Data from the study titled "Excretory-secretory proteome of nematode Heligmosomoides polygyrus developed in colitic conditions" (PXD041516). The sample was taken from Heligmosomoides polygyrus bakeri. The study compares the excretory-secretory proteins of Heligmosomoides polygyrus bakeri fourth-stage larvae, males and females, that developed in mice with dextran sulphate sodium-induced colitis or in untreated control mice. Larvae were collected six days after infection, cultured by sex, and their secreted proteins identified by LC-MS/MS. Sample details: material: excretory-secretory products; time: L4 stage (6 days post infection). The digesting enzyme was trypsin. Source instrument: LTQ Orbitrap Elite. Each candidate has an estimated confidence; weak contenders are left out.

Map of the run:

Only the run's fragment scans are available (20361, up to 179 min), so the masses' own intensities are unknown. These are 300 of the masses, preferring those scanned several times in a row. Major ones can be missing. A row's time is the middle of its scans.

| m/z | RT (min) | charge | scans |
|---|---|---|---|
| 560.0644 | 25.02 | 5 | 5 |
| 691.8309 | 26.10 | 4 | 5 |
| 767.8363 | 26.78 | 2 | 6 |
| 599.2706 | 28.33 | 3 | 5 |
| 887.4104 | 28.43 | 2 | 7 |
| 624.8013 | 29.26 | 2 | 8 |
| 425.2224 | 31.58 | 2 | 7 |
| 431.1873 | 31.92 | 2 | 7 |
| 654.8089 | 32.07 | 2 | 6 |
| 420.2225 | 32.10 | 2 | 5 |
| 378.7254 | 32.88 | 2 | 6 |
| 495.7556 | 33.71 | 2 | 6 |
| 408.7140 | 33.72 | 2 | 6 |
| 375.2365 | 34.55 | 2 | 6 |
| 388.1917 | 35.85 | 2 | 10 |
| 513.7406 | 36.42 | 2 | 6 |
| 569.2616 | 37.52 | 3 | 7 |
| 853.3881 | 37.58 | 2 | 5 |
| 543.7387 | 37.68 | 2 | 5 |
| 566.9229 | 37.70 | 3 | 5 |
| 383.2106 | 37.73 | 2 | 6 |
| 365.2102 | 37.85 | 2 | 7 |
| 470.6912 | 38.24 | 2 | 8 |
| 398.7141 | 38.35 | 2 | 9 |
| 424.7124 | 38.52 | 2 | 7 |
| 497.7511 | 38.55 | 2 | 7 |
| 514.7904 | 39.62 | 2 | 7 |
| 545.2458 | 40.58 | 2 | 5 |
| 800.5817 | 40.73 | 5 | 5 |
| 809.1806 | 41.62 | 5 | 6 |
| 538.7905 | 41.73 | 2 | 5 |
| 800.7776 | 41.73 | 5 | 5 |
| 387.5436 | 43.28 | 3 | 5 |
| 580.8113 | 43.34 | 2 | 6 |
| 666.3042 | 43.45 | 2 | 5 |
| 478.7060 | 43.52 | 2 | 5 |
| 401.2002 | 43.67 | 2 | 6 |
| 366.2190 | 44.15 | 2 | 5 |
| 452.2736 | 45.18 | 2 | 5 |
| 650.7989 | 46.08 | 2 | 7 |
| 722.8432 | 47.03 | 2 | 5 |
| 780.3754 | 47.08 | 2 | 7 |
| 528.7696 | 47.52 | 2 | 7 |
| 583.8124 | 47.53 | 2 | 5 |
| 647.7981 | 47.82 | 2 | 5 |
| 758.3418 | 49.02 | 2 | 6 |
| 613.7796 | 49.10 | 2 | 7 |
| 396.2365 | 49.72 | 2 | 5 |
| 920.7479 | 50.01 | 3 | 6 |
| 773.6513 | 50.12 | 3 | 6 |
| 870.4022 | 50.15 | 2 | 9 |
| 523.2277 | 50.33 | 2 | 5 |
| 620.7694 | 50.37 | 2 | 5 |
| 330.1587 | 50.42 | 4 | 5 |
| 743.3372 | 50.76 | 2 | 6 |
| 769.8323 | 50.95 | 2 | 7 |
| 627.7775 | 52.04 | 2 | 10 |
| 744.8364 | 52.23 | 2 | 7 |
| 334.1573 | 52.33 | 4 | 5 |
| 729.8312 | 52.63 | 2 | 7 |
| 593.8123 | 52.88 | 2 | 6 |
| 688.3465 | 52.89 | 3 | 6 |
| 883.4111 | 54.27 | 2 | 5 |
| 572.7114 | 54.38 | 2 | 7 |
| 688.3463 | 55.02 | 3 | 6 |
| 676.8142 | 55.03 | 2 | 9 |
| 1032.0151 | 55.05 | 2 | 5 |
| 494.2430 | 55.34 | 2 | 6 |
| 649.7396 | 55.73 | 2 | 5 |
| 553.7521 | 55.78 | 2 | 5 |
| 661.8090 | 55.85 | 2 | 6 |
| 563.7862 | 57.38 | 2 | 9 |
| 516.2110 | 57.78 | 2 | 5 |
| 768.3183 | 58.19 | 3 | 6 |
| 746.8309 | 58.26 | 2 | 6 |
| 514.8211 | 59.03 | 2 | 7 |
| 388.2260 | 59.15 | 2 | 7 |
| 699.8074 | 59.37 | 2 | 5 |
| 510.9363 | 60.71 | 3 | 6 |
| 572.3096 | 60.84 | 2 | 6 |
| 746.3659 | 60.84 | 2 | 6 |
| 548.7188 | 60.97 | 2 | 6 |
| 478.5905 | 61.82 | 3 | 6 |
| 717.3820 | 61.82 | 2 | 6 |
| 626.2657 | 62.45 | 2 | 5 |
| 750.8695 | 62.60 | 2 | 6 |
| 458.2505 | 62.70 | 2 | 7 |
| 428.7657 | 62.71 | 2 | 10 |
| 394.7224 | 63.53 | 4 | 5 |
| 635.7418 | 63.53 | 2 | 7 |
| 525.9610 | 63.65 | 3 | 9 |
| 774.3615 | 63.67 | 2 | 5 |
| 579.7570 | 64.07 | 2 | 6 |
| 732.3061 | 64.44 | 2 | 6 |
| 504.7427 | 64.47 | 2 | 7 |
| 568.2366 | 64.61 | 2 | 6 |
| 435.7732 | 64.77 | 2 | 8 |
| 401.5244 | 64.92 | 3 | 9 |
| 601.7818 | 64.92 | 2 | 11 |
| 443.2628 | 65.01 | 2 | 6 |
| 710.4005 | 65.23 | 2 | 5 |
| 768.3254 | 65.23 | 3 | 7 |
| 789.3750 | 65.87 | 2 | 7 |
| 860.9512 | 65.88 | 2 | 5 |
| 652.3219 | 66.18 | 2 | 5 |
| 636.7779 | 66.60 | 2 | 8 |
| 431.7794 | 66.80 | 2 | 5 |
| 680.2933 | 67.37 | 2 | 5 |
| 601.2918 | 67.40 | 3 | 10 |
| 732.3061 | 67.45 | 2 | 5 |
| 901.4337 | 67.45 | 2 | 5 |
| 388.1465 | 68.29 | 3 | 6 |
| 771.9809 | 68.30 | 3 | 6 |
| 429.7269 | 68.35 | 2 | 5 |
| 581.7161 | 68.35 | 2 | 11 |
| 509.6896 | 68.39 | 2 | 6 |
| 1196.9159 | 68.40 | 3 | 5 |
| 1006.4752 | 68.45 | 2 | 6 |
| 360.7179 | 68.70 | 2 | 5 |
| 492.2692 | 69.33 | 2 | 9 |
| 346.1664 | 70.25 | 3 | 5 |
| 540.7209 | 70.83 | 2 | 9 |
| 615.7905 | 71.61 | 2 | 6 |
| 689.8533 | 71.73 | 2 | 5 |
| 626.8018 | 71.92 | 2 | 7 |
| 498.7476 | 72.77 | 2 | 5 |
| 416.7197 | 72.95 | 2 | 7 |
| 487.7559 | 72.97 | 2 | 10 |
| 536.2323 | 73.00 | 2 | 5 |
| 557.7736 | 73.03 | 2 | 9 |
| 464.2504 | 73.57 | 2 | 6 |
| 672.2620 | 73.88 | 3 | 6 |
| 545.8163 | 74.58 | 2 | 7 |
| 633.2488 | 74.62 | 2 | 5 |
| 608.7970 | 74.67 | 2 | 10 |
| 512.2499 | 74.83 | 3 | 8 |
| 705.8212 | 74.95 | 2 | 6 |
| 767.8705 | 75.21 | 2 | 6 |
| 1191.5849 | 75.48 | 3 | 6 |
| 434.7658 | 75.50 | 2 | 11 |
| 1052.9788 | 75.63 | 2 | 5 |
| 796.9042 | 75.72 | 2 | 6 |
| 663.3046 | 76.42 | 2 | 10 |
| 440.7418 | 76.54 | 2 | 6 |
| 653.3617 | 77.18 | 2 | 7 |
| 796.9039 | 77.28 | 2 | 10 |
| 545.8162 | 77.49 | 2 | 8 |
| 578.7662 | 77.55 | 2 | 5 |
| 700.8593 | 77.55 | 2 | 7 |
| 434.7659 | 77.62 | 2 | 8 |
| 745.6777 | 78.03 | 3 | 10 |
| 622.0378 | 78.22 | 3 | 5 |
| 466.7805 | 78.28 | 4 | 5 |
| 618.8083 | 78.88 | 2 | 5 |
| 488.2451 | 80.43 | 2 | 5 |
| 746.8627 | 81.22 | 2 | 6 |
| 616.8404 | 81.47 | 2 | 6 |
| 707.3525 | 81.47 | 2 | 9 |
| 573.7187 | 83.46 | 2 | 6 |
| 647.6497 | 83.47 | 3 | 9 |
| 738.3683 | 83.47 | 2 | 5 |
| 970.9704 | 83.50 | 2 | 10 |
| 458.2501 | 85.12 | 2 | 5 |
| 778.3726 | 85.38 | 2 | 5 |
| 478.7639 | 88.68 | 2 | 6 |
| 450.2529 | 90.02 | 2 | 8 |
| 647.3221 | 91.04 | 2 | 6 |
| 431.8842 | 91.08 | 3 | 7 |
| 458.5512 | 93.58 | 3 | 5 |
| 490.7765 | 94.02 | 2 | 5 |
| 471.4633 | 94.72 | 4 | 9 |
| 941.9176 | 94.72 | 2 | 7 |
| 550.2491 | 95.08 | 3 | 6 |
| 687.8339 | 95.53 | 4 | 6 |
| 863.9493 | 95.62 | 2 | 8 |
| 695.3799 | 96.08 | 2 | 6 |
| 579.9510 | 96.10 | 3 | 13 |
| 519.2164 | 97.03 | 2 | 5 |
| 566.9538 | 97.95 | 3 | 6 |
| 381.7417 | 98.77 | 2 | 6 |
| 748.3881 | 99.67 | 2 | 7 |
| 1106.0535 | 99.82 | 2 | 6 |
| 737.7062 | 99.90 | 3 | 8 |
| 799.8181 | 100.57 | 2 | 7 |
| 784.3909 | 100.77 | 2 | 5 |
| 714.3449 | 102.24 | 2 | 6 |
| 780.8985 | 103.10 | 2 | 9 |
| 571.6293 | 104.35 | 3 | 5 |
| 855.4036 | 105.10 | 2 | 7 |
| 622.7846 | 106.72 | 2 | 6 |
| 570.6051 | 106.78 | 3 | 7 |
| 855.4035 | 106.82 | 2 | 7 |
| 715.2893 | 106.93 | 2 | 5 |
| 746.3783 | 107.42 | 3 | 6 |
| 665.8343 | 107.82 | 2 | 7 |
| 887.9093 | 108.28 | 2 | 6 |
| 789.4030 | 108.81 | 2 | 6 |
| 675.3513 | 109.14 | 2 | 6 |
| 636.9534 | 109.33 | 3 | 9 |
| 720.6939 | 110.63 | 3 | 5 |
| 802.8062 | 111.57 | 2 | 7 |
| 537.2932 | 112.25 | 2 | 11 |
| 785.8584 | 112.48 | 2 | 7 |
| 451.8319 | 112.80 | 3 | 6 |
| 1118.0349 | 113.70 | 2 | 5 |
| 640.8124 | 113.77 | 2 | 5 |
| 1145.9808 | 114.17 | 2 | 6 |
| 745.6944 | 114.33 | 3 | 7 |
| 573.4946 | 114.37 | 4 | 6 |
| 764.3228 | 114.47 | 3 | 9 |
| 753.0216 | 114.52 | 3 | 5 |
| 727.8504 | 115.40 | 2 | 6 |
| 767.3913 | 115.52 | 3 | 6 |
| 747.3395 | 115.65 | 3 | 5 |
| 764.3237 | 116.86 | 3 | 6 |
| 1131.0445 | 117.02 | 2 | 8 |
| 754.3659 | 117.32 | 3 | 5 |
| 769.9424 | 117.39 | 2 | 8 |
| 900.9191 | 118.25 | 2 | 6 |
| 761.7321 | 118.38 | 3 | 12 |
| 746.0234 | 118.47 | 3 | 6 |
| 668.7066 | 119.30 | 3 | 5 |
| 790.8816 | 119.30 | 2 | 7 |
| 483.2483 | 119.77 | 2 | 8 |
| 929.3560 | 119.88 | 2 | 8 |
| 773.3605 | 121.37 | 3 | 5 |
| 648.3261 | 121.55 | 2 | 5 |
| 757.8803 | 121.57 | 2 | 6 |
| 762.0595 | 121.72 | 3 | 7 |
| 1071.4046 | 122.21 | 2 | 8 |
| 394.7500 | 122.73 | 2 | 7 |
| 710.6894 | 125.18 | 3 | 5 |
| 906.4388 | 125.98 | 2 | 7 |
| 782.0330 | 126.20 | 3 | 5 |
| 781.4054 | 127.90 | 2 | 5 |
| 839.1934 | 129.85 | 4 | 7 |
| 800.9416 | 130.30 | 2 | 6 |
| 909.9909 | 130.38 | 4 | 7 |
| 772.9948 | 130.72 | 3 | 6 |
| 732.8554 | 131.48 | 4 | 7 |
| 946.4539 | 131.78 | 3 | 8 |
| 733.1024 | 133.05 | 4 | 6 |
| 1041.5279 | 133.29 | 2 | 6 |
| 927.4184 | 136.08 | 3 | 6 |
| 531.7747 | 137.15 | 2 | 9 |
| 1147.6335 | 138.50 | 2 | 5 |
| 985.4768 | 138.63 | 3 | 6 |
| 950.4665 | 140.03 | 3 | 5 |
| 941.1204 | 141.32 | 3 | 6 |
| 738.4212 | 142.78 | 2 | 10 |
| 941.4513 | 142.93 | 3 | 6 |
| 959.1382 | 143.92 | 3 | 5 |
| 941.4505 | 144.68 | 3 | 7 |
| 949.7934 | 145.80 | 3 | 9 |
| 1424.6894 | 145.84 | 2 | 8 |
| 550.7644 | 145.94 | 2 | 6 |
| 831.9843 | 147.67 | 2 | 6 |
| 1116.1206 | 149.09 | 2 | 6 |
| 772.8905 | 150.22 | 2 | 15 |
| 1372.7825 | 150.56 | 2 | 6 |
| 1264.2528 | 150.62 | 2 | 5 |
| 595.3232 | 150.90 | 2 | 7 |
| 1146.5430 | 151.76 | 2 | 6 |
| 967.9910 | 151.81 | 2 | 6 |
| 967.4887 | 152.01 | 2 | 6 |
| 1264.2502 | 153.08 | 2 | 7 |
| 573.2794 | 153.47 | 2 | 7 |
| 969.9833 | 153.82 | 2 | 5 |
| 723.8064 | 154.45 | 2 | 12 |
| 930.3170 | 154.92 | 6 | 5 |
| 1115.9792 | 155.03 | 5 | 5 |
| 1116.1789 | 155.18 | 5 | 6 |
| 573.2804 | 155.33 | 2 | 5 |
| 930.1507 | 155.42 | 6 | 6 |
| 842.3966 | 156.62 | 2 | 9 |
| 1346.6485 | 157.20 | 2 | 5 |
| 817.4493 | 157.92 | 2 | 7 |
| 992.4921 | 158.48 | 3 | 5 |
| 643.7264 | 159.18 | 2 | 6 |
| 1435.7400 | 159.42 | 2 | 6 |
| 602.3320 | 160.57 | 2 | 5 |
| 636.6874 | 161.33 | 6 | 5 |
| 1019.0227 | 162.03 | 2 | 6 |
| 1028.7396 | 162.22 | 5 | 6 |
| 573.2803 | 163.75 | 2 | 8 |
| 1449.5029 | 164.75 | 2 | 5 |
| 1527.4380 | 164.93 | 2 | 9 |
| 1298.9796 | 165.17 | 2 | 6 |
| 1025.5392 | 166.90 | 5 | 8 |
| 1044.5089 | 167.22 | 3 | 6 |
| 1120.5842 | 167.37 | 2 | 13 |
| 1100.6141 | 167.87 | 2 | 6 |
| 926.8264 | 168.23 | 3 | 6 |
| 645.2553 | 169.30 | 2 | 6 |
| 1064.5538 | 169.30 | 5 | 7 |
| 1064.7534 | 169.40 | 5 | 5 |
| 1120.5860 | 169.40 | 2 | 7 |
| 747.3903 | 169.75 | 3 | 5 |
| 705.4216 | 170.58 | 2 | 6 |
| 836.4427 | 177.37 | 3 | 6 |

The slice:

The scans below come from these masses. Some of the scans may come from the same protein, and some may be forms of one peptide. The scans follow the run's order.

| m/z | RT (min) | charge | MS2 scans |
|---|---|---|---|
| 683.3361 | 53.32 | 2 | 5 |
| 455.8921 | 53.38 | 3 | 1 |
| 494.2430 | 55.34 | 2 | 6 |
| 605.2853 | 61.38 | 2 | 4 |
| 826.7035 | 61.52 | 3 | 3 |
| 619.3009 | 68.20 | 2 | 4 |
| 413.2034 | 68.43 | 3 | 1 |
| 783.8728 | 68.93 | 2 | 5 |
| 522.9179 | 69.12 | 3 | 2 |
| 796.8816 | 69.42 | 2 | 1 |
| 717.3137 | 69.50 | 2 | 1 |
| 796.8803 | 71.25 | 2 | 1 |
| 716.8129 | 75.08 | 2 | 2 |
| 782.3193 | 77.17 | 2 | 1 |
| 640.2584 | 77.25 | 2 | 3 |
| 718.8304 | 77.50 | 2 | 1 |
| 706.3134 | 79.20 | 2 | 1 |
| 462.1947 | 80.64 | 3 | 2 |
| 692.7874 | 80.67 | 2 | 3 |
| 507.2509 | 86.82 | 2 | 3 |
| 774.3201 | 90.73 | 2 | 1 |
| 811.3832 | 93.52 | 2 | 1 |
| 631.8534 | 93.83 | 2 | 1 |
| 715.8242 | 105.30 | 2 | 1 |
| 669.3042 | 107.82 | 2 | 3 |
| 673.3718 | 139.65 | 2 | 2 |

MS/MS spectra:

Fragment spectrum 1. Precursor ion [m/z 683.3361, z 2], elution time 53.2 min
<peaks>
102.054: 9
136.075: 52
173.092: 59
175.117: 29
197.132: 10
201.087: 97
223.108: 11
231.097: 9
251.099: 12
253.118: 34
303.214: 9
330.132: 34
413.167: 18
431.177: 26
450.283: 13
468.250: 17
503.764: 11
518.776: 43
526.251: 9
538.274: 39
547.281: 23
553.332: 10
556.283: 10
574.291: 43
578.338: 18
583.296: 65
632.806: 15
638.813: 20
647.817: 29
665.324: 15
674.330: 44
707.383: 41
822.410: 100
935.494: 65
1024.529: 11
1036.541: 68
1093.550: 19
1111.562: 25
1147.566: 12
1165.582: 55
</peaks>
Interpreted peaks: y1 at 175.117 | y2 at 303.214 | y3 at 450.283 | y4 at 578.338 | y5 at 707.383 | y6 at 822.410 | y7 at 935.494 | y7^2 at 468.250 | y8 at 1036.541 | y8^2 at 518.776 | y9 at 1165.582 | y9^2 at 583.296 | y10^2 at 647.817 | b2 at 201.087 | b3 at 330.132 | b4 at 431.177 | y9-H2O at 1147.566 | y9-H2O^2 at 574.291 | y10-H2O^2 at 638.813 | b4-H2O at 413.167 | b5-H2O at 526.251 | a2 at 173.092 | precursor-H2O^2 at 674.330 | internal ET at 231.097 | Imm-E at 102.054
Peptide candidates: {"AEETLDEQFKR": "99%"}

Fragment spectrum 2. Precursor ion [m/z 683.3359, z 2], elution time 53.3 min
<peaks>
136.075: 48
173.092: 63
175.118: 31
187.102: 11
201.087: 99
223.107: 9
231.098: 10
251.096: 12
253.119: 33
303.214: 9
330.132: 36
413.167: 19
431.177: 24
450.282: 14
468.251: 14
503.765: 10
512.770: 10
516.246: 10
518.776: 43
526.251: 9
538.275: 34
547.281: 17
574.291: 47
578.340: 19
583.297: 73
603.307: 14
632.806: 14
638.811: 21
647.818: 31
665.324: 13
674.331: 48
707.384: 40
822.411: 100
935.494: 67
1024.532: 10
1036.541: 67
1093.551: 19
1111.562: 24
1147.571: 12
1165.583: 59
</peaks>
Same precursor as scan 1 and at about the same time. Recurring here: scan 1's y6, y7, y7^2, y8, y8^2, y9, y9^2 and y10^2.
Interpreted peaks: y1 at 175.118 | y2 at 303.214 | y3 at 450.282 | y4 at 578.340 | y5 at 707.384 | y6 at 822.411 | y7 at 935.494 | y7^2 at 468.251 | y8 at 1036.541 | y8^2 at 518.776 | y9 at 1165.583 | y9^2 at 583.297 | y10^2 at 647.818 | b2 at 201.087 | b3 at 330.132 | b4 at 431.177 | y9-H2O at 1147.571 | y9-H2O^2 at 574.291 | y10-H2O^2 at 638.811 | b4-H2O at 413.167 | b5-H2O at 526.251 | a2 at 173.092 | precursor-H2O^2 at 674.331 | internal ET at 231.098
Peptide candidates: {"AEETLDEQFKR": "99%"}

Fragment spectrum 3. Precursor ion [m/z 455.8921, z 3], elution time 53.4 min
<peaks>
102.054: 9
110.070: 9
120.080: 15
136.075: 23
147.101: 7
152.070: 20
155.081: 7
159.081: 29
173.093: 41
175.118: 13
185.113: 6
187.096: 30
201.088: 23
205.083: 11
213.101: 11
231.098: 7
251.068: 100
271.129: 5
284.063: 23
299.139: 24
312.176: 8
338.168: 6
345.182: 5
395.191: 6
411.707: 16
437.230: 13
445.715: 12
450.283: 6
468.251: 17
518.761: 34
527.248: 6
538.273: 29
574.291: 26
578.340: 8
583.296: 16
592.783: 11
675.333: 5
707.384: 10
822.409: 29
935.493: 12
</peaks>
Same neutral mass as scan 2, in a different charge state and at about the same time. Shared peaks include that scan's y1, y3, y4, y5, y6, y7, y7^2 and y9^2.
Interpreted peaks: y1 at 175.118 | y3 at 450.283 | y4 at 578.340 | y5 at 707.384 | y6 at 822.409 | y6^2 at 411.707 | y7 at 935.493 | y7^2 at 468.251 | y9^2 at 583.296 | b2 at 201.088 | y9-H2O^2 at 574.291 | a2 at 173.093 | Imm-E at 102.054 | Imm-F at 120.080
Peptide candidates: {"AEETLDEQFKR": "99%"}

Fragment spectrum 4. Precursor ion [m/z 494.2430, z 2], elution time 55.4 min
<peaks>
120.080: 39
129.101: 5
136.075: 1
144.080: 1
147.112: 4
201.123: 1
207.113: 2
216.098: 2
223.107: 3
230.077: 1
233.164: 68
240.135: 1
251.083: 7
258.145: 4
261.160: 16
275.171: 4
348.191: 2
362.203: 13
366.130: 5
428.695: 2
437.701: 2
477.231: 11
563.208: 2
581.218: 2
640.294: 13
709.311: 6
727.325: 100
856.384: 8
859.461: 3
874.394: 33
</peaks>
Interpreted peaks: y1 at 147.112 | y2 at 275.171 | y3 at 362.203 | y4 at 477.231 | y5 at 640.294 | y6 at 727.325 | y7 at 874.394 | y7^2 at 437.701 | b2 at 261.160 | b3 at 348.191 | y1-H2O at 129.101 | y2-NH3 at 258.145 | y6-H2O at 709.311 | y7-H2O at 856.384 | y7-H2O^2 at 428.695 | a2 at 233.164 | internal SQ at 216.098 | internal SYD at 366.130 | Imm-F at 120.080 | Imm-Y at 136.075
Peptide candidates: {"LFSYDSQK": "99%"}

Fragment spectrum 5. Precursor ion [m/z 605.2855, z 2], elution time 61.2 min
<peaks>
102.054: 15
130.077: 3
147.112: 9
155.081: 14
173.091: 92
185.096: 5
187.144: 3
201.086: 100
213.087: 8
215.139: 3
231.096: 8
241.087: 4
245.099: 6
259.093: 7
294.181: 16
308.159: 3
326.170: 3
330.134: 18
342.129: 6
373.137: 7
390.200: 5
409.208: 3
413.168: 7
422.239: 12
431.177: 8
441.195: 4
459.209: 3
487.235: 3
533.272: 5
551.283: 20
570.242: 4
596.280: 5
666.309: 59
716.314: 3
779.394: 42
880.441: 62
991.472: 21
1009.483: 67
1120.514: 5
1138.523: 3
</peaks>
Compared with scan 3, the neutral mass is about 156.10 Da lighter. Recurring here: that scan's b2. Moved by the same mass: that scan's y3 to 294.181 (y2 here), y4 to 422.239 (y3 here), y5 to 551.283 (y4 here), y6 to 666.309 (y5 here), y7 to 779.394 (y6 here).
Interpreted peaks: y1 at 147.112 | y2 at 294.181 | y3 at 422.239 | y4 at 551.283 | y5 at 666.309 | y6 at 779.394 | y6^2 at 390.200 | y7 at 880.441 | y8 at 1009.483 | y9 at 1138.523 | b2 at 201.086 | b4 at 431.177 | y4-H2O at 533.272 | y8-H2O at 991.472 | y9-H2O at 1120.514 | b4-H2O at 413.168 | a2 at 173.091 | precursor-H2O^2 at 596.280 | internal TL-CO at 187.144 | internal ET-H2O at 213.087 | internal TL at 215.139 | internal ET at 231.096 | internal EE at 259.093 | internal DEQ at 373.137 | internal ETLD at 459.209 | Imm-E at 102.054
Peptide candidates: {"AEETLDEQFK": "99%"}

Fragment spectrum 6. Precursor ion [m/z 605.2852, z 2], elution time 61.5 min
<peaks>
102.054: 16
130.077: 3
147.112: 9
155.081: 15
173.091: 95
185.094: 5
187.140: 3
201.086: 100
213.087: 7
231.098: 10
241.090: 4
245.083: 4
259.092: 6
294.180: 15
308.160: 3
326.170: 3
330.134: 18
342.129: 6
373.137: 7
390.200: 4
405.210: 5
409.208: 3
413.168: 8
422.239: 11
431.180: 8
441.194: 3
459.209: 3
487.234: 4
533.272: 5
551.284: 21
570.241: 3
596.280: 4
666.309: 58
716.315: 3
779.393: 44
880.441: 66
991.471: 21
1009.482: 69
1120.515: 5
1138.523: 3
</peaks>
The same precursor as scan 5 and at about the same time. The peaks in common include that scan's y3, y4, y5, y6, y6^2, y7, y8 and y9.
Interpreted peaks: y1 at 147.112 | y2 at 294.180 | y3 at 422.239 | y4 at 551.284 | y5 at 666.309 | y6 at 779.393 | y6^2 at 390.200 | y7 at 880.441 | y8 at 1009.482 | y9 at 1138.523 | b2 at 201.086 | b3 at 330.134 | b4 at 431.180 | y3-NH3 at 405.210 | y4-H2O at 533.272 | y8-H2O at 991.471 | y9-H2O at 1120.515 | b4-H2O at 413.168 | a2 at 173.091 | precursor-H2O^2 at 596.280 | internal ET-H2O at 213.087 | internal ET at 231.098 | internal EE at 259.092 | internal DEQ at 373.137 | internal ETLD at 459.209 | Imm-E at 102.054
Peptide candidates: {"AEETLDEQFK": "99%"}

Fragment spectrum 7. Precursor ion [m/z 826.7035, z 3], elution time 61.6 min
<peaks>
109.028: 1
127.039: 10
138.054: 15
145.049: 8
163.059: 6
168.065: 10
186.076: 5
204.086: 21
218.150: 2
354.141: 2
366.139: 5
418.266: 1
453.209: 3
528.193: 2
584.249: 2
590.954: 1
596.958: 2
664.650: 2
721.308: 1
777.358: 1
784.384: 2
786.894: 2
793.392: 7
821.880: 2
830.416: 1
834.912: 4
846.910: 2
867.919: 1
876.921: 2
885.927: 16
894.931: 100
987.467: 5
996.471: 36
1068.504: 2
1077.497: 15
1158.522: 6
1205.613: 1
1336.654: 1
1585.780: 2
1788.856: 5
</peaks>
Interpreted peaks: y2 at 218.150 | y4 at 418.266 | b3 at 354.141 | b4 at 453.209 | b5 at 584.249 | b6 at 721.308 | ox HexNAc fragment at 138.054 | ox HexNAc-2H2O at 168.065 | ox HexNAc-H2O at 186.076 | ox HexNAc at 204.086 | ox HexHexNAc at 366.139 | ox Hex2HexNAc at 528.193 | Y1^3 at 596.958 | Y2^3 at 664.650 | Y0^2 at 793.392 | Y1^2 at 894.931 | Y2^2 at 996.471 | Y3^2 at 1077.497 | Y4^2 at 1158.522 | Y0 at 1585.780 | Y1 at 1788.856
Peptide candidates: {"ESHVMHYGN(+892.32)LSIAK": "90%"}

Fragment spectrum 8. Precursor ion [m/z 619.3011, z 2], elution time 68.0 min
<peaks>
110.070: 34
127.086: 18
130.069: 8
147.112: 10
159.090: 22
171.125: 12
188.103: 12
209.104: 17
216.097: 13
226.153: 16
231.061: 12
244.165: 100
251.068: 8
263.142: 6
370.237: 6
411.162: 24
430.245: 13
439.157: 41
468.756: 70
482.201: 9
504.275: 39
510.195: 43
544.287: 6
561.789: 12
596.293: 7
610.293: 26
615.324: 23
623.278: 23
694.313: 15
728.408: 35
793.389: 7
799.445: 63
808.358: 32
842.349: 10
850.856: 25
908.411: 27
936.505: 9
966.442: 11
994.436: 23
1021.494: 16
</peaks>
Interpreted peaks: y1 at 147.112 | y2 at 244.165 | y3 at 430.245 | y4 at 544.287 | y5 at 615.324 | y6 at 728.408 | y7 at 799.445 | y8 at 936.505 | y8^2 at 468.756 | y9^2 at 504.275 | y10^2 at 561.789 | b2 at 231.061 | b4 at 439.157 | b5 at 510.195 | b6 at 623.278 | b7 at 694.313 | b8 at 808.358 | b9 at 994.436 | y2-H2O at 226.153 | a4 at 411.162 | a5 at 482.201 | a9 at 966.442 | precursor-H2O^2 at 610.293 | internal AH at 209.104 | Imm-H at 110.070 | Imm-W at 159.090
Peptide candidates: {"DDAHAIANWPK": "99%"}

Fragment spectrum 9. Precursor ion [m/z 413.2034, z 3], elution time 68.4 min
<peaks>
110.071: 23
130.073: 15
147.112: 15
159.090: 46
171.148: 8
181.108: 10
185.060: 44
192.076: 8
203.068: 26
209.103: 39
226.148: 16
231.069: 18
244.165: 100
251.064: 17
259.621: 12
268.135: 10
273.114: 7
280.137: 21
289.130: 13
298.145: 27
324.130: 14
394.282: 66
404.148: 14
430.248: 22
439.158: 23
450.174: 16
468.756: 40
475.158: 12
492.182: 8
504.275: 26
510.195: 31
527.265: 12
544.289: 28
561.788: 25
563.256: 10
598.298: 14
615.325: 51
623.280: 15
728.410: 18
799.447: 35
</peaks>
The same neutral mass as scan 8, in a different charge state and at about the same time. Shared peaks include scan 8's y3, y4, y5, y6, y7, y8^2, y9^2 and y10^2.
Interpreted peaks: y1 at 147.112 | y2 at 244.165 | y3 at 430.248 | y4 at 544.289 | y5 at 615.325 | y6 at 728.410 | y7 at 799.447 | y8^2 at 468.756 | y9^2 at 504.275 | y10^2 at 561.788 | b4 at 439.158 | b5 at 510.195 | b6 at 623.280 | y4-NH3 at 527.265 | y5-NH3 at 598.298 | b5-H2O at 492.182 | a2 at 203.068 | internal AH-CO at 181.108 | internal AH at 209.103 | internal DAH at 324.130 | Imm-H at 110.071 | Imm-W at 159.090
Peptide candidates: {"DDAHAIANWPK": "99%"}

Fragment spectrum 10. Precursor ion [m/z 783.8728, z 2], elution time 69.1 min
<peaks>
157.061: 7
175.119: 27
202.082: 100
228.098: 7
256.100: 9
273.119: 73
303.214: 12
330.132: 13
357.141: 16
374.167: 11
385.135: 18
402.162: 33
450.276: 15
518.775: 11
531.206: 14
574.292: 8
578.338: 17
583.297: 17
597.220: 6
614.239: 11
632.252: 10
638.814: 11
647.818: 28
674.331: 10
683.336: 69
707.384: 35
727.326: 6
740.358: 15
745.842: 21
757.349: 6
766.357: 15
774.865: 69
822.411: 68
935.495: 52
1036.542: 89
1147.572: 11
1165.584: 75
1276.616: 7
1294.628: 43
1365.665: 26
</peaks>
Relative to scan 1, this peptide measures about 201.07 Da heavier. Recurring here: scan 1's y5, y6, y7, y8, y8^2, y9, y9^2 and y10^2. Shifted by that mass: that scan's b2 to 402.162 (b4 here), b3 to 531.206 (b5 here), b4 to 632.252 (b6 here).
Interpreted peaks: y1 at 175.119 | y2 at 303.214 | y4 at 578.338 | y5 at 707.384 | y6 at 822.411 | y7 at 935.495 | y8 at 1036.542 | y8^2 at 518.775 | y9 at 1165.584 | y9^2 at 583.297 | y10 at 1294.628 | y10^2 at 647.818 | y11 at 1365.665 | y11^2 at 683.336 | y12^2 at 740.358 | b2 at 202.082 | b3 at 273.119 | b4 at 402.162 | b5 at 531.206 | b6 at 632.252 | y9-H2O at 1147.572 | y9-H2O^2 at 574.292 | y10-H2O at 1276.616 | y10-H2O^2 at 638.814 | y11-H2O^2 at 674.331 | b4-NH3 at 385.135 | b6-H2O at 614.239 | b7-H2O at 727.326 | a4 at 374.167 | precursor-H2O^2 at 774.865 | internal AEE at 330.132
Peptide candidates: {"SNAEETLDEQFKR": "99%"}

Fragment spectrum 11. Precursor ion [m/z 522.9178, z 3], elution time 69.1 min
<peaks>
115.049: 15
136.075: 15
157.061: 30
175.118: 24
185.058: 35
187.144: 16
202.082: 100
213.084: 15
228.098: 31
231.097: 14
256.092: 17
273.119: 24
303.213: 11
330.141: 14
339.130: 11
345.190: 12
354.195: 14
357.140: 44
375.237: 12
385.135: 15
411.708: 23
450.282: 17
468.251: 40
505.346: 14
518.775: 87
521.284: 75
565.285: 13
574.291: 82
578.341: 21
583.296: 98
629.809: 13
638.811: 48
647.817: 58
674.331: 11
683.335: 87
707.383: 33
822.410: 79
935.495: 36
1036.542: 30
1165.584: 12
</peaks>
Same neutral mass as scan 10, at another charge and at about the same time. The peaks in common include that scan's y6, y7, y8, y8^2, y9, y9^2, y10^2 and y11^2.
Interpreted peaks: y1 at 175.118 | y2 at 303.213 | y3 at 450.282 | y4 at 578.341 | y5 at 707.383 | y5^2 at 354.195 | y6 at 822.410 | y6^2 at 411.708 | y7 at 935.495 | y7^2 at 468.251 | y8 at 1036.542 | y8^2 at 518.775 | y9 at 1165.584 | y9^2 at 583.296 | y10^2 at 647.817 | y11^2 at 683.335 | b2 at 202.082 | b3 at 273.119 | y5-H2O^2 at 345.190 | y9-H2O^2 at 574.291 | y10-H2O^2 at 638.811 | y11-H2O^2 at 674.331 | b2-NH3 at 185.058 | b3-NH3 at 256.092 | b4-NH3 at 385.135 | internal ET at 231.097
Peptide candidates: {"SNAEETLDEQFKR": "99%"}

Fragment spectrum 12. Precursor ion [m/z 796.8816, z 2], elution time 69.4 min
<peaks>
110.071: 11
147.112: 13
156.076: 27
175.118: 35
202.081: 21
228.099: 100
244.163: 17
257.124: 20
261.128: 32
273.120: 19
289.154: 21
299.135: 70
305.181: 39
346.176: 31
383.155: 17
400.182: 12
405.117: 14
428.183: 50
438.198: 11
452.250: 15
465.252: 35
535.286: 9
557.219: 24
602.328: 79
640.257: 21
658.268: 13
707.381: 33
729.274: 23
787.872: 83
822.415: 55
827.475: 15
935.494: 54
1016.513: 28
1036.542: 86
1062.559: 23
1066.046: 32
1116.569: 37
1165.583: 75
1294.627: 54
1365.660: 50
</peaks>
Compared with scan 11, this peptide measures about 26.02 Da heavier. Recurring here: scan 11's y1, y5, y6, y7, y8 and y9. Moved by the same mass: that scan's b2 to 228.099, b3 to 299.135.
Interpreted peaks: y1 at 175.118 | y5 at 707.381 | y6 at 822.415 | y7 at 935.494 | y8 at 1036.542 | y9 at 1165.583 | y10 at 1294.627 | y11 at 1365.660 | b2 at 228.099 | b3 at 299.135 | b4 at 428.183 | b5 at 557.219 | b6 at 658.268 | b6-H2O at 640.257 | a4 at 400.182 | precursor-H2O^2 at 787.872
Peptide candidates: {"(+26.02)-SNAEETLDEQFKR": "85%", "something else": "15%"}

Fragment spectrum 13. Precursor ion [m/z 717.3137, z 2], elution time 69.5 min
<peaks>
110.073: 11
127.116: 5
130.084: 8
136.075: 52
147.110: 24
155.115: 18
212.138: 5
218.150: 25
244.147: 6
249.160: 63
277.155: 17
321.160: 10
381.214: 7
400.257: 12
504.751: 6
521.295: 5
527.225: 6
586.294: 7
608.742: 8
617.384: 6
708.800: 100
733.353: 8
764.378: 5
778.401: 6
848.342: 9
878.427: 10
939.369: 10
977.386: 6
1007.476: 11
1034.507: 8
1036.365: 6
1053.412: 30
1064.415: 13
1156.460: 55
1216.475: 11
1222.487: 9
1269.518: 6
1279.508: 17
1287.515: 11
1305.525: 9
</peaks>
Interpreted peaks: y1 at 147.110 | y2 at 218.150 | y3 at 381.214 | y7 at 848.342 | y8 at 977.386 | y9 at 1064.415 | y11 at 1222.487 | y12 at 1279.508 | b2 at 212.138 | b7 at 733.353 | b9 at 939.369 | b10 at 1053.412 | b11 at 1216.475 | b11^2 at 608.742 | b12 at 1287.515 | y1-NH3 at 130.084 | precursor-NH3^2 at 708.800 | Imm-Y at 136.075
Peptide candidates: {"(+26.02)-KGSASEFGC(+45.99)NYAK": "90%"}

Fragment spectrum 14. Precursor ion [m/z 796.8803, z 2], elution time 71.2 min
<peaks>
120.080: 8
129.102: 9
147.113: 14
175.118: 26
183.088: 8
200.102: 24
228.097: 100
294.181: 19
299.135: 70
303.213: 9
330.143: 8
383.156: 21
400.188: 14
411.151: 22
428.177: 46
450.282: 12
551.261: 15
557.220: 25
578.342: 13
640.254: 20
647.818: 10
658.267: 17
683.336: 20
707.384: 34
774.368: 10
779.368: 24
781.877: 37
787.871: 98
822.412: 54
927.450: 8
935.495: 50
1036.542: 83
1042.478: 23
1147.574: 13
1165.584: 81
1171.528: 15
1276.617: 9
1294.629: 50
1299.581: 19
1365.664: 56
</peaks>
Same precursor as scan 12, but 2 min later. Recurring here: that scan's y1, y5, y6, y7, y8, y9, y10 and y11.
Interpreted peaks: y1 at 175.118 | y2 at 303.213 | y3 at 450.282 | y4 at 578.342 | y5 at 707.384 | y6 at 822.412 | y7 at 935.495 | y8 at 1036.542 | y9 at 1165.584 | y10 at 1294.629 | y10^2 at 647.818 | y11 at 1365.664 | y11^2 at 683.336 | b2 at 228.097 | b3 at 299.135 | b4 at 428.177 | b5 at 557.220 | b6 at 658.267 | y9-H2O at 1147.574 | y10-H2O at 1276.617 | b4-NH3 at 411.151 | b6-H2O at 640.254 | a2 at 200.102 | precursor-H2O^2 at 787.871 | Imm-F at 120.080
Peptide candidates: {"(+26.02)-SNAEETLDEQFKR": "85%", "something else": "15%"}

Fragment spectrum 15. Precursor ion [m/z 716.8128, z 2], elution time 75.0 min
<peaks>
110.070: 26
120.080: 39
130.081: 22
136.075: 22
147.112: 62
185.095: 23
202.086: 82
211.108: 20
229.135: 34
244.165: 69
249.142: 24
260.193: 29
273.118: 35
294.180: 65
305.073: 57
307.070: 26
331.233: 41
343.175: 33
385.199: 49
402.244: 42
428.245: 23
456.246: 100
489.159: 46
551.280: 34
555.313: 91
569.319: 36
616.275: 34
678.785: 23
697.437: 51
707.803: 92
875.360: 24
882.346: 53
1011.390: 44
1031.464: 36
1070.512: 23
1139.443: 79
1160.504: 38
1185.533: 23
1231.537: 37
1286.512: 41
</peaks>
Relative to scan 10, this peptide measures about 134.12 Da lighter. The peaks in common include that scan's b3. Moved by the same mass, divided by the ion's charge: that scan's y9 to 1031.464 (y8 here), y10 to 1160.504 (y9 here), y11 to 1231.537 (y10 here), y11^2 to 616.275 (y10^2 here).
Interpreted peaks: y1 at 147.112 | y2 at 294.180 | y4 at 551.280 | y8 at 1031.464 | y9 at 1160.504 | y10 at 1231.537 | y10^2 at 616.275 | b3 at 273.118 | b8 at 882.346 | b9 at 1011.390 | b10 at 1139.443 | b11 at 1286.512 | precursor-H2O^2 at 707.803 | Imm-F at 120.080
Peptide candidates: {"SNAEETLDEQFK + a sodium ion in place of a proton (+21.982 Da) (site open)": "90%"}

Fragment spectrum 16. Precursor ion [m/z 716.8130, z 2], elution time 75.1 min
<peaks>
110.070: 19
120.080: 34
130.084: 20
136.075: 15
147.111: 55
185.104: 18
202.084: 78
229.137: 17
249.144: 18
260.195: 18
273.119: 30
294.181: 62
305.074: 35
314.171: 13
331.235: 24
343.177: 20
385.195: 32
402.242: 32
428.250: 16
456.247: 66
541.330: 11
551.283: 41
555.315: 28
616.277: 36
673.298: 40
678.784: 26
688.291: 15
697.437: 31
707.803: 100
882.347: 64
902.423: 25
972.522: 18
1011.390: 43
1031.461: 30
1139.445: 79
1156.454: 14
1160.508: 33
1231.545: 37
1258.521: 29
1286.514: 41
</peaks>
Same precursor as scan 15 and at about the same time. The peaks in common include scan 15's b11, y1, y2, y4, y8, y9, y10 and y10^2.
Interpreted peaks: y1 at 147.111 | y2 at 294.181 | y4 at 551.283 | y5 at 688.291 | y7 at 902.423 | y8 at 1031.461 | y9 at 1160.508 | y10 at 1231.545 | y10^2 at 616.277 | y11^2 at 673.298 | b2 at 202.084 | b3 at 273.119 | b8 at 882.347 | b9 at 1011.390 | b10 at 1139.445 | b11 at 1286.514 | a11 at 1258.521 | precursor-H2O^2 at 707.803 | Imm-F at 120.080
Peptide candidates: {"SNAEETLDEQFK with a sodium ion in place of a proton (+21.982 Da) (unlocalised)": "90%"}

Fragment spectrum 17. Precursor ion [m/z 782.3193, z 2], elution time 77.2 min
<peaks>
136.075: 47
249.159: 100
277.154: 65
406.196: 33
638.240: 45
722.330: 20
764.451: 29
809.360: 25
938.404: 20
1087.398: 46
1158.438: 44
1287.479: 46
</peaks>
Interpreted peaks: y6 at 722.330 | y7 at 809.360 | y8 at 938.404 | y9 at 1087.398 | y10 at 1158.438 | y11 at 1287.479 | b2 at 277.154 | b3 at 406.196 | a2 at 249.159 | Imm-Y at 136.075
Peptide candidates: {"YLEAC(+45.99)ESGSM(+15.99)FHK": "95%"}

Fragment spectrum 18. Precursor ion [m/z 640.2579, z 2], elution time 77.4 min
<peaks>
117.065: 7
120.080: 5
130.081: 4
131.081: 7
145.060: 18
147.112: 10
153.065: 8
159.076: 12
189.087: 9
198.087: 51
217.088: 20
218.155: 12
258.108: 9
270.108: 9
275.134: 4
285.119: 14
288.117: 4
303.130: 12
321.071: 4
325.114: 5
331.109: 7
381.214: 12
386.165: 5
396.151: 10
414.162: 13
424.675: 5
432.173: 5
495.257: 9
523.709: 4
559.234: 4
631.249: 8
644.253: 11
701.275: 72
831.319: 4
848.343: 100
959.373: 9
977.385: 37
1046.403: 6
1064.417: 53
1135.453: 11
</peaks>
Against scan 13, the neutral mass is about 154.11 Da lighter. Shared peaks include that scan's y1, y3, y7, y8 and y9.
Interpreted peaks: y1 at 147.112 | y3 at 381.214 | y4 at 495.257 | y5 at 644.253 | y6 at 701.275 | y7 at 848.343 | y7^2 at 424.675 | y8 at 977.385 | y9 at 1064.417 | y10 at 1135.453 | b2 at 145.060 | b4 at 303.130 | b5 at 432.173 | y7-NH3 at 831.319 | y8-H2O at 959.373 | y9-H2O at 1046.403 | y9-H2O^2 at 523.709 | b3-H2O at 198.087 | b4-H2O at 285.119 | b5-H2O at 414.162 | a2 at 117.065 | a4 at 275.134 | precursor-H2O^2 at 631.249 | internal SA-CO at 131.081 | internal SA at 159.076 | internal ASE-H2O at 270.108 | internal ASE at 288.117 | internal GC(+45.99)N at 321.071 | Imm-F at 120.080
Peptide candidates: {"GSASEFGC(+45.99)NYAK": "99%"}

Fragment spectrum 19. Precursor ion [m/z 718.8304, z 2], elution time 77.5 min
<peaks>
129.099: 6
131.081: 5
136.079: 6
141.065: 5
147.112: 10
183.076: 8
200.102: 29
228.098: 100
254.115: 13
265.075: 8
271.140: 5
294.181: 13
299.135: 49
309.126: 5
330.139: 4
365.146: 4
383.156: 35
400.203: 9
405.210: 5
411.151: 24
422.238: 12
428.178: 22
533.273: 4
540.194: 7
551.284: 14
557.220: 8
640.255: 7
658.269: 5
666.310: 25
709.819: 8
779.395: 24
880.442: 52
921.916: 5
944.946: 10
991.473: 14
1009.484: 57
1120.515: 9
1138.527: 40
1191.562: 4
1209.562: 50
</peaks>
Relative to scan 14, this peptide measures about 156.10 Da lighter. Recurring here: scan 14's b2, b3, b4, b5 and b6. Shifted by that mass: that scan's y2 to 147.112 (y1 here), y3 to 294.181 (y2 here), y4 to 422.238 (y3 here), y5 to 551.284 (y4 here), y6 to 666.310 (y5 here).
Interpreted peaks: y1 at 147.112 | y2 at 294.181 | y3 at 422.238 | y4 at 551.284 | y5 at 666.310 | y6 at 779.395 | y7 at 880.442 | y8 at 1009.484 | y9 at 1138.527 | y10 at 1209.562 | b2 at 228.098 | b3 at 299.135 | b4 at 428.178 | b5 at 557.220 | b6 at 658.269 | y3-NH3 at 405.210 | y4-H2O at 533.273 | y8-H2O at 991.473 | y9-H2O at 1120.515 | y10-H2O at 1191.562 | b4-NH3 at 411.151 | b5-NH3 at 540.194 | b6-H2O at 640.255 | a2 at 200.102 | a3 at 271.140 | precursor-H2O^2 at 709.819
Peptide candidates: {"(+26.02)-SNAEETLDEQFK": "80%", "something else": "20%"}

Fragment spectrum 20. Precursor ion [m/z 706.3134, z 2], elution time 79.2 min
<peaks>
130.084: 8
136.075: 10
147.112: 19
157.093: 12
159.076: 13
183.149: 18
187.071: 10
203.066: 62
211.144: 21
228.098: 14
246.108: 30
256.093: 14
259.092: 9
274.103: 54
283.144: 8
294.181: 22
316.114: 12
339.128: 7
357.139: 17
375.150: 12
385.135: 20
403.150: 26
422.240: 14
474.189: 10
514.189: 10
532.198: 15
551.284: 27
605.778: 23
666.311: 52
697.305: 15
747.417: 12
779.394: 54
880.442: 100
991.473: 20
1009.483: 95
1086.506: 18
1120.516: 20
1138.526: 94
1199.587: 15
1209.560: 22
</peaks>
Compared with scan 15, the neutral mass is about 21.00 Da lighter. The peaks in common include that scan's y1, y2 and y4.
Interpreted peaks: y1 at 147.112 | y2 at 294.181 | y3 at 422.240 | y4 at 551.284 | y5 at 666.311 | y6 at 779.394 | y7 at 880.442 | y8 at 1009.483 | y9 at 1138.526 | y10 at 1209.560 | b2 at 203.066 | b3 at 274.103 | b4 at 403.150 | y8-H2O at 991.473 | y9-H2O at 1120.516 | b3-H2O at 256.093 | b4-H2O at 385.135 | a3 at 246.108 | a4 at 375.150 | precursor-H2O^2 at 697.305 | internal N(+0.98)A-CO at 159.076 | internal N(+0.98)A at 187.071 | internal EE at 259.092 | internal N(+0.98)AE at 316.114
Peptide candidates: {"SN(+0.98)AEETLDEQFK": "95%"}

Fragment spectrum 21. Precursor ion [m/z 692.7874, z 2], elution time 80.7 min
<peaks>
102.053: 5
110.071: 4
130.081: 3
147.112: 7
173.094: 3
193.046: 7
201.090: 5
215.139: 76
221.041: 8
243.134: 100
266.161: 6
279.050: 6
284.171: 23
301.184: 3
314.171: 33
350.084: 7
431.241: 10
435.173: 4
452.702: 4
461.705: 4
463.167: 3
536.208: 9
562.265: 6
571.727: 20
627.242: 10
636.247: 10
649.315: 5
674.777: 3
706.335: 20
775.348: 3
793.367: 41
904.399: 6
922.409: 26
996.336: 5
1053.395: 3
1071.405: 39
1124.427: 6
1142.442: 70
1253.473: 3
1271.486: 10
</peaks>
Interpreted peaks: y1 at 147.112 | y2 at 284.171 | y3 at 431.241 | y5 at 649.315 | y6 at 706.335 | y7 at 793.367 | y8 at 922.409 | y8^2 at 461.705 | y9 at 1071.405 | y9^2 at 536.208 | y10 at 1142.442 | y10^2 at 571.727 | y11 at 1271.486 | y11^2 at 636.247 | b2 at 243.134 | b3 at 314.171 | b4 at 463.167 | y2-H2O at 266.161 | y7-H2O at 775.348 | y8-H2O at 904.399 | y8-H2O^2 at 452.702 | y9-H2O at 1053.395 | y10-H2O at 1124.427 | y11-H2O at 1253.473 | y11-H2O^2 at 627.242 | a2 at 215.139 | a4 at 435.173 | internal AC(+45.99)-CO at 193.046 | internal AC(+45.99) at 221.041 | internal EAC(+45.99) at 350.084 | Imm-H at 110.071
Peptide candidates: {"LEAC(+45.99)ESGSMFHK": "99%"}

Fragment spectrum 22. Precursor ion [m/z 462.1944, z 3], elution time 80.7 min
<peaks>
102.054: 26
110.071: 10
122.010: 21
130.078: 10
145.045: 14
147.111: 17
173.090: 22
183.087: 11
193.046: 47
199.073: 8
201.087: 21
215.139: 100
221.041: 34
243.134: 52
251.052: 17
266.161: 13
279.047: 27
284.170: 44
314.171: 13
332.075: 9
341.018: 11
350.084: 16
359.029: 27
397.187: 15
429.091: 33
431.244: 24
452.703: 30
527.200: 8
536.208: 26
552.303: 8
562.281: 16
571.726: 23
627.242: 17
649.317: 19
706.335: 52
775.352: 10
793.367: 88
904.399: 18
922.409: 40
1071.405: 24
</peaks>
The same neutral mass as scan 21, at another charge and at about the same time. The peaks in common include scan 21's y3, y5, y6, y7, y8, y9, y9^2 and y10^2.
Interpreted peaks: y1 at 147.111 | y2 at 284.170 | y3 at 431.244 | y4 at 562.281 | y5 at 649.317 | y6 at 706.335 | y7 at 793.367 | y7^2 at 397.187 | y8 at 922.409 | y9 at 1071.405 | y9^2 at 536.208 | y10^2 at 571.726 | b2 at 243.134 | b3 at 314.171 | y2-H2O at 266.161 | y7-H2O at 775.352 | y8-H2O at 904.399 | y8-H2O^2 at 452.703 | y9-H2O^2 at 527.200 | y11-H2O^2 at 627.242 | a2 at 215.139 | internal EA-CO at 173.090 | internal AC(+45.99)-CO at 193.046 | internal EA at 201.087 | internal AC(+45.99) at 221.041 | internal C(+45.99)E-CO at 251.052 | internal C(+45.99)E at 279.047 | internal EAC(+45.99)-H2O at 332.075 | internal EAC(+45.99) at 350.084 | Imm-E at 102.054 | Imm-H at 110.071
Peptide candidates: {"LEAC(+45.99)ESGSMFHK": "99%"}

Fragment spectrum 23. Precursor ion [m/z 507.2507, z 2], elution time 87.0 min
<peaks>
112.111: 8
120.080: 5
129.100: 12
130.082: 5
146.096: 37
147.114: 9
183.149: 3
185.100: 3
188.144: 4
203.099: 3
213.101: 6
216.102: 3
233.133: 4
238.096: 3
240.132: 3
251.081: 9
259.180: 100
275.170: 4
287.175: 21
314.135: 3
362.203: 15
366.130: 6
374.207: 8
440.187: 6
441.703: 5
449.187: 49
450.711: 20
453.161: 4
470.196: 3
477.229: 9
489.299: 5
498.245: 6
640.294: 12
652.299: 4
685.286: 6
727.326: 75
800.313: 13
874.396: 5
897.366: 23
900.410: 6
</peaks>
Against scan 4, the neutral mass is about 26.02 Da heavier. Recurring here: that scan's y1, y2, y3, y4, y5, y6 and y7. Shifted by that mass: scan 4's b2 to 287.175, b3 to 374.207.
Interpreted peaks: y1 at 147.114 | y2 at 275.170 | y3 at 362.203 | y4 at 477.229 | y5 at 640.294 | y6 at 727.326 | y7 at 874.396 | b2 at 287.175 | b3 at 374.207 | b5 at 652.299 | a1 at 112.111 | a2 at 259.180 | precursor-H2O^2 at 498.245 | internal SYD at 366.130 | internal SYDS at 453.161 | Imm-F at 120.080
Peptide candidates: {"(+26.02)-LFSYDSQK": "75%", "something else": "25%"}

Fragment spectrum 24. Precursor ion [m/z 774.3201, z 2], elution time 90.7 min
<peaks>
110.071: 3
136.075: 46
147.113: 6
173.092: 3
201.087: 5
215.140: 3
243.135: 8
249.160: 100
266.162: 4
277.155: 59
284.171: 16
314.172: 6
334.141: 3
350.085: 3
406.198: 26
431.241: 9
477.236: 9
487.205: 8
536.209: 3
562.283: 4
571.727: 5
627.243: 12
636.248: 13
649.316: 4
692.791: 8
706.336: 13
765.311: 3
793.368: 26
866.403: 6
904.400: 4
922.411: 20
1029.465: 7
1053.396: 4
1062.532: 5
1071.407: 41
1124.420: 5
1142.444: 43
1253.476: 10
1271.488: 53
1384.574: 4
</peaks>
Relative to scan 17, this peptide measures about 16.00 Da lighter. Recurring here: that scan's b2 and b3. Shifted by that mass: scan 17's y6 to 706.336, y7 to 793.368, y8 to 922.411, y9 to 1071.407, y10 to 1142.444.
Interpreted peaks: y1 at 147.113 | y2 at 284.171 | y3 at 431.241 | y4 at 562.283 | y5 at 649.316 | y6 at 706.336 | y7 at 793.368 | y8 at 922.411 | y9 at 1071.407 | y9^2 at 536.209 | y10 at 1142.444 | y10^2 at 571.727 | y11 at 1271.488 | y11^2 at 636.248 | y12 at 1384.574 | y12^2 at 692.791 | b2 at 277.155 | b3 at 406.198 | b4 at 477.236 | y2-H2O at 266.162 | y8-H2O at 904.400 | y9-H2O at 1053.396 | y11-H2O at 1253.476 | y11-H2O^2 at 627.243 | a2 at 249.160 | precursor-H2O^2 at 765.311 | internal EA-CO at 173.092 | internal EA at 201.087 | internal LE-CO at 215.140 | internal LE at 243.135 | internal LEA at 314.172 | internal EAC(+45.99) at 350.085 | Imm-H at 110.071 | Imm-Y at 136.075
Peptide candidates: {"YLEAC(+45.99)ESGSMFHK": "99%"}

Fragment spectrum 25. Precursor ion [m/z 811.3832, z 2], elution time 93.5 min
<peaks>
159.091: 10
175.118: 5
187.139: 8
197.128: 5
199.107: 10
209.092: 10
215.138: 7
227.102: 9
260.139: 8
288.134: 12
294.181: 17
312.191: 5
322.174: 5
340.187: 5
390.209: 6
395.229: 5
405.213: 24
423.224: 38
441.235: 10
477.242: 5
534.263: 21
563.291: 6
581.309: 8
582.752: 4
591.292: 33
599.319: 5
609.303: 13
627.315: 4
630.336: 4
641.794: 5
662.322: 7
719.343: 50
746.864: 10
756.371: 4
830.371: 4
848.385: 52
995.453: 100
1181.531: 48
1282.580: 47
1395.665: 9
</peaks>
Interpreted peaks: y1 at 175.118 | y3 at 390.209 | y4 at 477.242 | y5 at 534.263 | y6 at 662.322 | y7 at 719.343 | y8 at 848.385 | y9 at 995.453 | y10 at 1181.531 | y11 at 1282.580 | y11^2 at 641.794 | y12 at 1395.665 | y13^2 at 746.864 | b2 at 227.102 | b3 at 340.187 | b4 at 441.235 | b5 at 627.315 | y8-H2O at 830.371 | y10-NH3^2 at 582.752 | b2-H2O at 209.092 | b3-H2O at 322.174 | b4-H2O at 423.224 | b5-H2O at 609.303 | b6-H2O at 756.371 | a2 at 199.107 | a3 at 312.191 | a5 at 599.319 | internal IT-H2O at 197.128 | internal IT at 215.138 | internal TW-CO at 260.139 | internal TW at 288.134 | Imm-W at 159.091
Peptide candidates: {"EPITWFEGQGSSQR": "99%"}

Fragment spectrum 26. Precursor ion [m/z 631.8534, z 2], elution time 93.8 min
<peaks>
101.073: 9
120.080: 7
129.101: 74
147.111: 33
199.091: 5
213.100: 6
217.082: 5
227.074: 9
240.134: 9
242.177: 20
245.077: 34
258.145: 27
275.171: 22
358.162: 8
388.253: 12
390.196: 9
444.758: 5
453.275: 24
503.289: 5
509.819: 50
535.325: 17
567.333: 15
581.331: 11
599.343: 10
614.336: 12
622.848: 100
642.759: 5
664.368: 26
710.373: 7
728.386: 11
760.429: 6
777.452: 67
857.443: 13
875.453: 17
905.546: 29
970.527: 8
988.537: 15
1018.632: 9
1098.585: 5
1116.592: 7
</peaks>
Interpreted peaks: y1 at 147.111 | y2 at 275.171 | y3 at 388.253 | y4 at 535.325 | y5 at 664.368 | y6 at 777.452 | y7 at 905.546 | y7^2 at 453.275 | y8 at 1018.632 | y8^2 at 509.819 | y9^2 at 567.333 | b2 at 245.077 | b3 at 358.162 | b5 at 599.343 | b6 at 728.386 | b7 at 875.453 | b8 at 988.537 | b9 at 1116.592 | y1-H2O at 129.101 | y2-NH3 at 258.145 | y6-NH3 at 760.429 | b5-H2O at 581.331 | b6-H2O at 710.373 | b7-H2O at 857.443 | b8-H2O at 970.527 | b9-H2O at 1098.585 | a2 at 217.082 | precursor-H2O^2 at 622.848 | internal LEFL at 503.289 | Imm-Q at 101.073 | Imm-F at 120.080
Peptide candidates: {"EDLKLEFLQK": "99%"}

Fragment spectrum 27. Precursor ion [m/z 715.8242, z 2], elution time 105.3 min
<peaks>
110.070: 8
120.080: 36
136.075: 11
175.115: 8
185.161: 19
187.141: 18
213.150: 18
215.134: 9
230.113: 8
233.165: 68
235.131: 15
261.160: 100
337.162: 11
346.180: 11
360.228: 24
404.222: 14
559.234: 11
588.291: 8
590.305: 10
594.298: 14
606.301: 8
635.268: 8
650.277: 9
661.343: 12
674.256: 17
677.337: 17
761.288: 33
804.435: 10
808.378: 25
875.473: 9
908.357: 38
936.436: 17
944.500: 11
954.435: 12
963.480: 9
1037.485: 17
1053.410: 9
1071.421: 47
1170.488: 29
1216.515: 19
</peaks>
Interpreted peaks: y6 at 559.234 | y7 at 674.256 | y8 at 761.288 | y9 at 908.357 | y10 at 1071.421 | y11 at 1170.488 | b2 at 261.160 | b3 at 360.228 | y10-H2O at 1053.410 | y12-H2O^2 at 650.277 | a2 at 233.165 | Imm-H at 110.070 | Imm-F at 120.080 | Imm-Y at 136.075
Peptide candidates: {"IFVYFSDHGGTGM": "99%"}

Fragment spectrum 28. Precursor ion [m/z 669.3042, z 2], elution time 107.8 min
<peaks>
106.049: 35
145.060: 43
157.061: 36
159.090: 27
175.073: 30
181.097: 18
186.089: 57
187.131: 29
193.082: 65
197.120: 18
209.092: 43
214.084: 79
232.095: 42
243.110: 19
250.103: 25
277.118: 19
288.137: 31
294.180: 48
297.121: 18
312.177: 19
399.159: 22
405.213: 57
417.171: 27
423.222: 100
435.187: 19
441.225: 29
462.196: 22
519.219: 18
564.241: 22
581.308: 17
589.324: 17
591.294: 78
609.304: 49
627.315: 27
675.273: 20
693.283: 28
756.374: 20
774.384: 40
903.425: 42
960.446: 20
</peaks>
Relative to scan 25, this peptide measures about 284.16 Da lighter. The peaks in common include that scan's b5. Shifted by that mass: that scan's y3 to 106.049 (y1 here), y4 to 193.082 (y2 here), y5 to 250.103 (y3 here), y7 to 435.187 (y5 here).
Interpreted peaks: y1 at 106.049 | y2 at 193.082 | y3 at 250.103 | y5 at 435.187 | b5 at 627.315 | b6 at 774.384 | b7 at 903.425 | b8 at 960.446 | y2-H2O at 175.073 | y3-H2O at 232.095 | y5-H2O at 417.171 | y7-H2O at 693.283 | b2-H2O at 209.092 | b4-H2O at 423.222 | b5-H2O at 609.304 | b6-H2O at 756.374 | internal GS at 145.060 | internal GQ at 186.089 | internal GQG at 243.110 | internal FE at 277.118 | internal TW at 288.137 | internal FEGQ at 462.196 | Imm-W at 159.090
Peptide candidates: {"EPITWFEGQGSS": "99%"}

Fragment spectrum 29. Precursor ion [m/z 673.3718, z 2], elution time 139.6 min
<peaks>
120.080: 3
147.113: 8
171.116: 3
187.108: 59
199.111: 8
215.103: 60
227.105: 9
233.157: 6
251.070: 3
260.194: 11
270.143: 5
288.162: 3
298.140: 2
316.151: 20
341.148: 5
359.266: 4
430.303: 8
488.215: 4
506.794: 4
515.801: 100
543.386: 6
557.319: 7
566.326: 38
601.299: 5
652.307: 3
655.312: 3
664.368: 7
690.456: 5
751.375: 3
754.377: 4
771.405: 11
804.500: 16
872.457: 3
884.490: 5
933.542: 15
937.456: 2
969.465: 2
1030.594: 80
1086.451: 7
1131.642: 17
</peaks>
Interpreted peaks: y1 at 147.113 | y2 at 260.194 | y3 at 359.266 | y4 at 430.303 | y5 at 543.386 | y6 at 690.456 | y7 at 804.500 | y8 at 933.542 | y9 at 1030.594 | y9^2 at 515.801 | y10 at 1131.642 | y10^2 at 566.326 | b2 at 215.103 | b3 at 316.151 | y9-H2O^2 at 506.794 | y10-H2O^2 at 557.319 | b3-H2O at 298.140 | b9-H2O at 969.465 | a2 at 187.108 | precursor-H2O^2 at 664.368 | internal PE at 227.105 | internal PEN at 341.148 | internal PENF at 488.215 | internal PENFL at 601.299 | Imm-F at 120.080
Peptide candidates: {"DVTPENFLAVLK": "99%"}

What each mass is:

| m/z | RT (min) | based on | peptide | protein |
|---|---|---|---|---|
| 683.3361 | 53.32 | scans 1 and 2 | AEETLDEQFKR | legumain (A0A8L8JU57) |
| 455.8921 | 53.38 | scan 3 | AEETLDEQFKR | legumain (A0A8L8JU57) |
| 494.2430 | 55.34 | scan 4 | LFSYDSQK | SCP domain-containing protein (A0A183FQW3) |
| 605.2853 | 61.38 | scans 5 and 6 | AEETLDEQFK | legumain (A0A8L8JU57) |
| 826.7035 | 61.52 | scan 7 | ESHVMHYGN(+892.32)LSIAK | legumain (A0A8L8JU57) |
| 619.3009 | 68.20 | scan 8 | DDAHAIANWPK | SCP domain-containing protein (A0A183FQW3) |
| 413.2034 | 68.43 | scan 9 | DDAHAIANWPK | SCP domain-containing protein (A0A183FQW3) |
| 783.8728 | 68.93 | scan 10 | SNAEETLDEQFKR | legumain (A0A8L8JU57) |
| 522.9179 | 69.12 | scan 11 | SNAEETLDEQFKR | legumain (A0A8L8JU57) |
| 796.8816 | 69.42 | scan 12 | (+26.02)-SNAEETLDEQFKR | legumain (A0A8L8JU57) |
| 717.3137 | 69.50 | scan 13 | (+26.02)-KGSASEFGC(+45.99)NYAK | SCP domain-containing protein (A0A183FQW3) |
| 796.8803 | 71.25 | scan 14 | (+26.02)-SNAEETLDEQFKR | legumain (A0A8L8JU57) |
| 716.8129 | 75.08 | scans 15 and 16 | SNAEETLDEQFK, carrying a sodium ion in place of a proton (+21.982 Da) at an undetermined site | legumain (A0A8L8JU57) |
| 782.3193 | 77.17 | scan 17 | YLEAC(+45.99)ESGSM(+15.99)FHK | legumain (A0A8L8JU57) |
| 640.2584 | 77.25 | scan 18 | GSASEFGC(+45.99)NYAK | SCP domain-containing protein (A0A183FQW3) |
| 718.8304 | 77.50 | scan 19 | (+26.02)-SNAEETLDEQFK (uncertain) | legumain (A0A8L8JU57), if the peptide is right |
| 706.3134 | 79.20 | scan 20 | SN(+0.98)AEETLDEQFK | legumain (A0A8L8JU57) |
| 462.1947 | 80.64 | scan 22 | LEAC(+45.99)ESGSMFHK | legumain (A0A8L8JU57) |
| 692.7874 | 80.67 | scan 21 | LEAC(+45.99)ESGSMFHK | legumain (A0A8L8JU57) |
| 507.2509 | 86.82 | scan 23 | (+26.02)-LFSYDSQK (uncertain) | SCP domain-containing protein (A0A183FQW3), if the peptide is right |
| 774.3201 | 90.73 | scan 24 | YLEAC(+45.99)ESGSMFHK | legumain (A0A8L8JU57) |
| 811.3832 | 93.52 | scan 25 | EPITWFEGQGSSQR | legumain (A0A8L8JU57) |
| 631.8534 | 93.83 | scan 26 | EDLKLEFLQK | SCP domain-containing protein (A0A183FQW3) |
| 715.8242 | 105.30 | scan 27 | IFVYFSDHGGTGM | legumain (A0A8L8JU57) |
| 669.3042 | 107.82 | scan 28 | EPITWFEGQGSS | legumain (A0A8L8JU57) |
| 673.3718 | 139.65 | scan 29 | DVTPENFLAVLK | legumain (A0A8L8JU57) |

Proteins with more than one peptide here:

- Scans 1, 2, 3, 5, 6, 7, 10, 11, 12, 14, 15, 16, 17, 20, 21, 22, 24, 25, 27, 28 and 29: 11 peptides of legumain (A0A8L8JU57). These scans cover residues 121-132, 154-166, 187-199, 249-261 and 268-295 of its 398 residues. Scan 19 may belong here too.
- Scans 4, 8, 9, 13, 18 and 26: 5 peptides of SCP domain-containing protein (HPBE_LOCUS10165, A0A183FQW3). These scans cover residues 13-23, 34-51 and 119-131 of its 144 residues. Scan 23 may belong here too.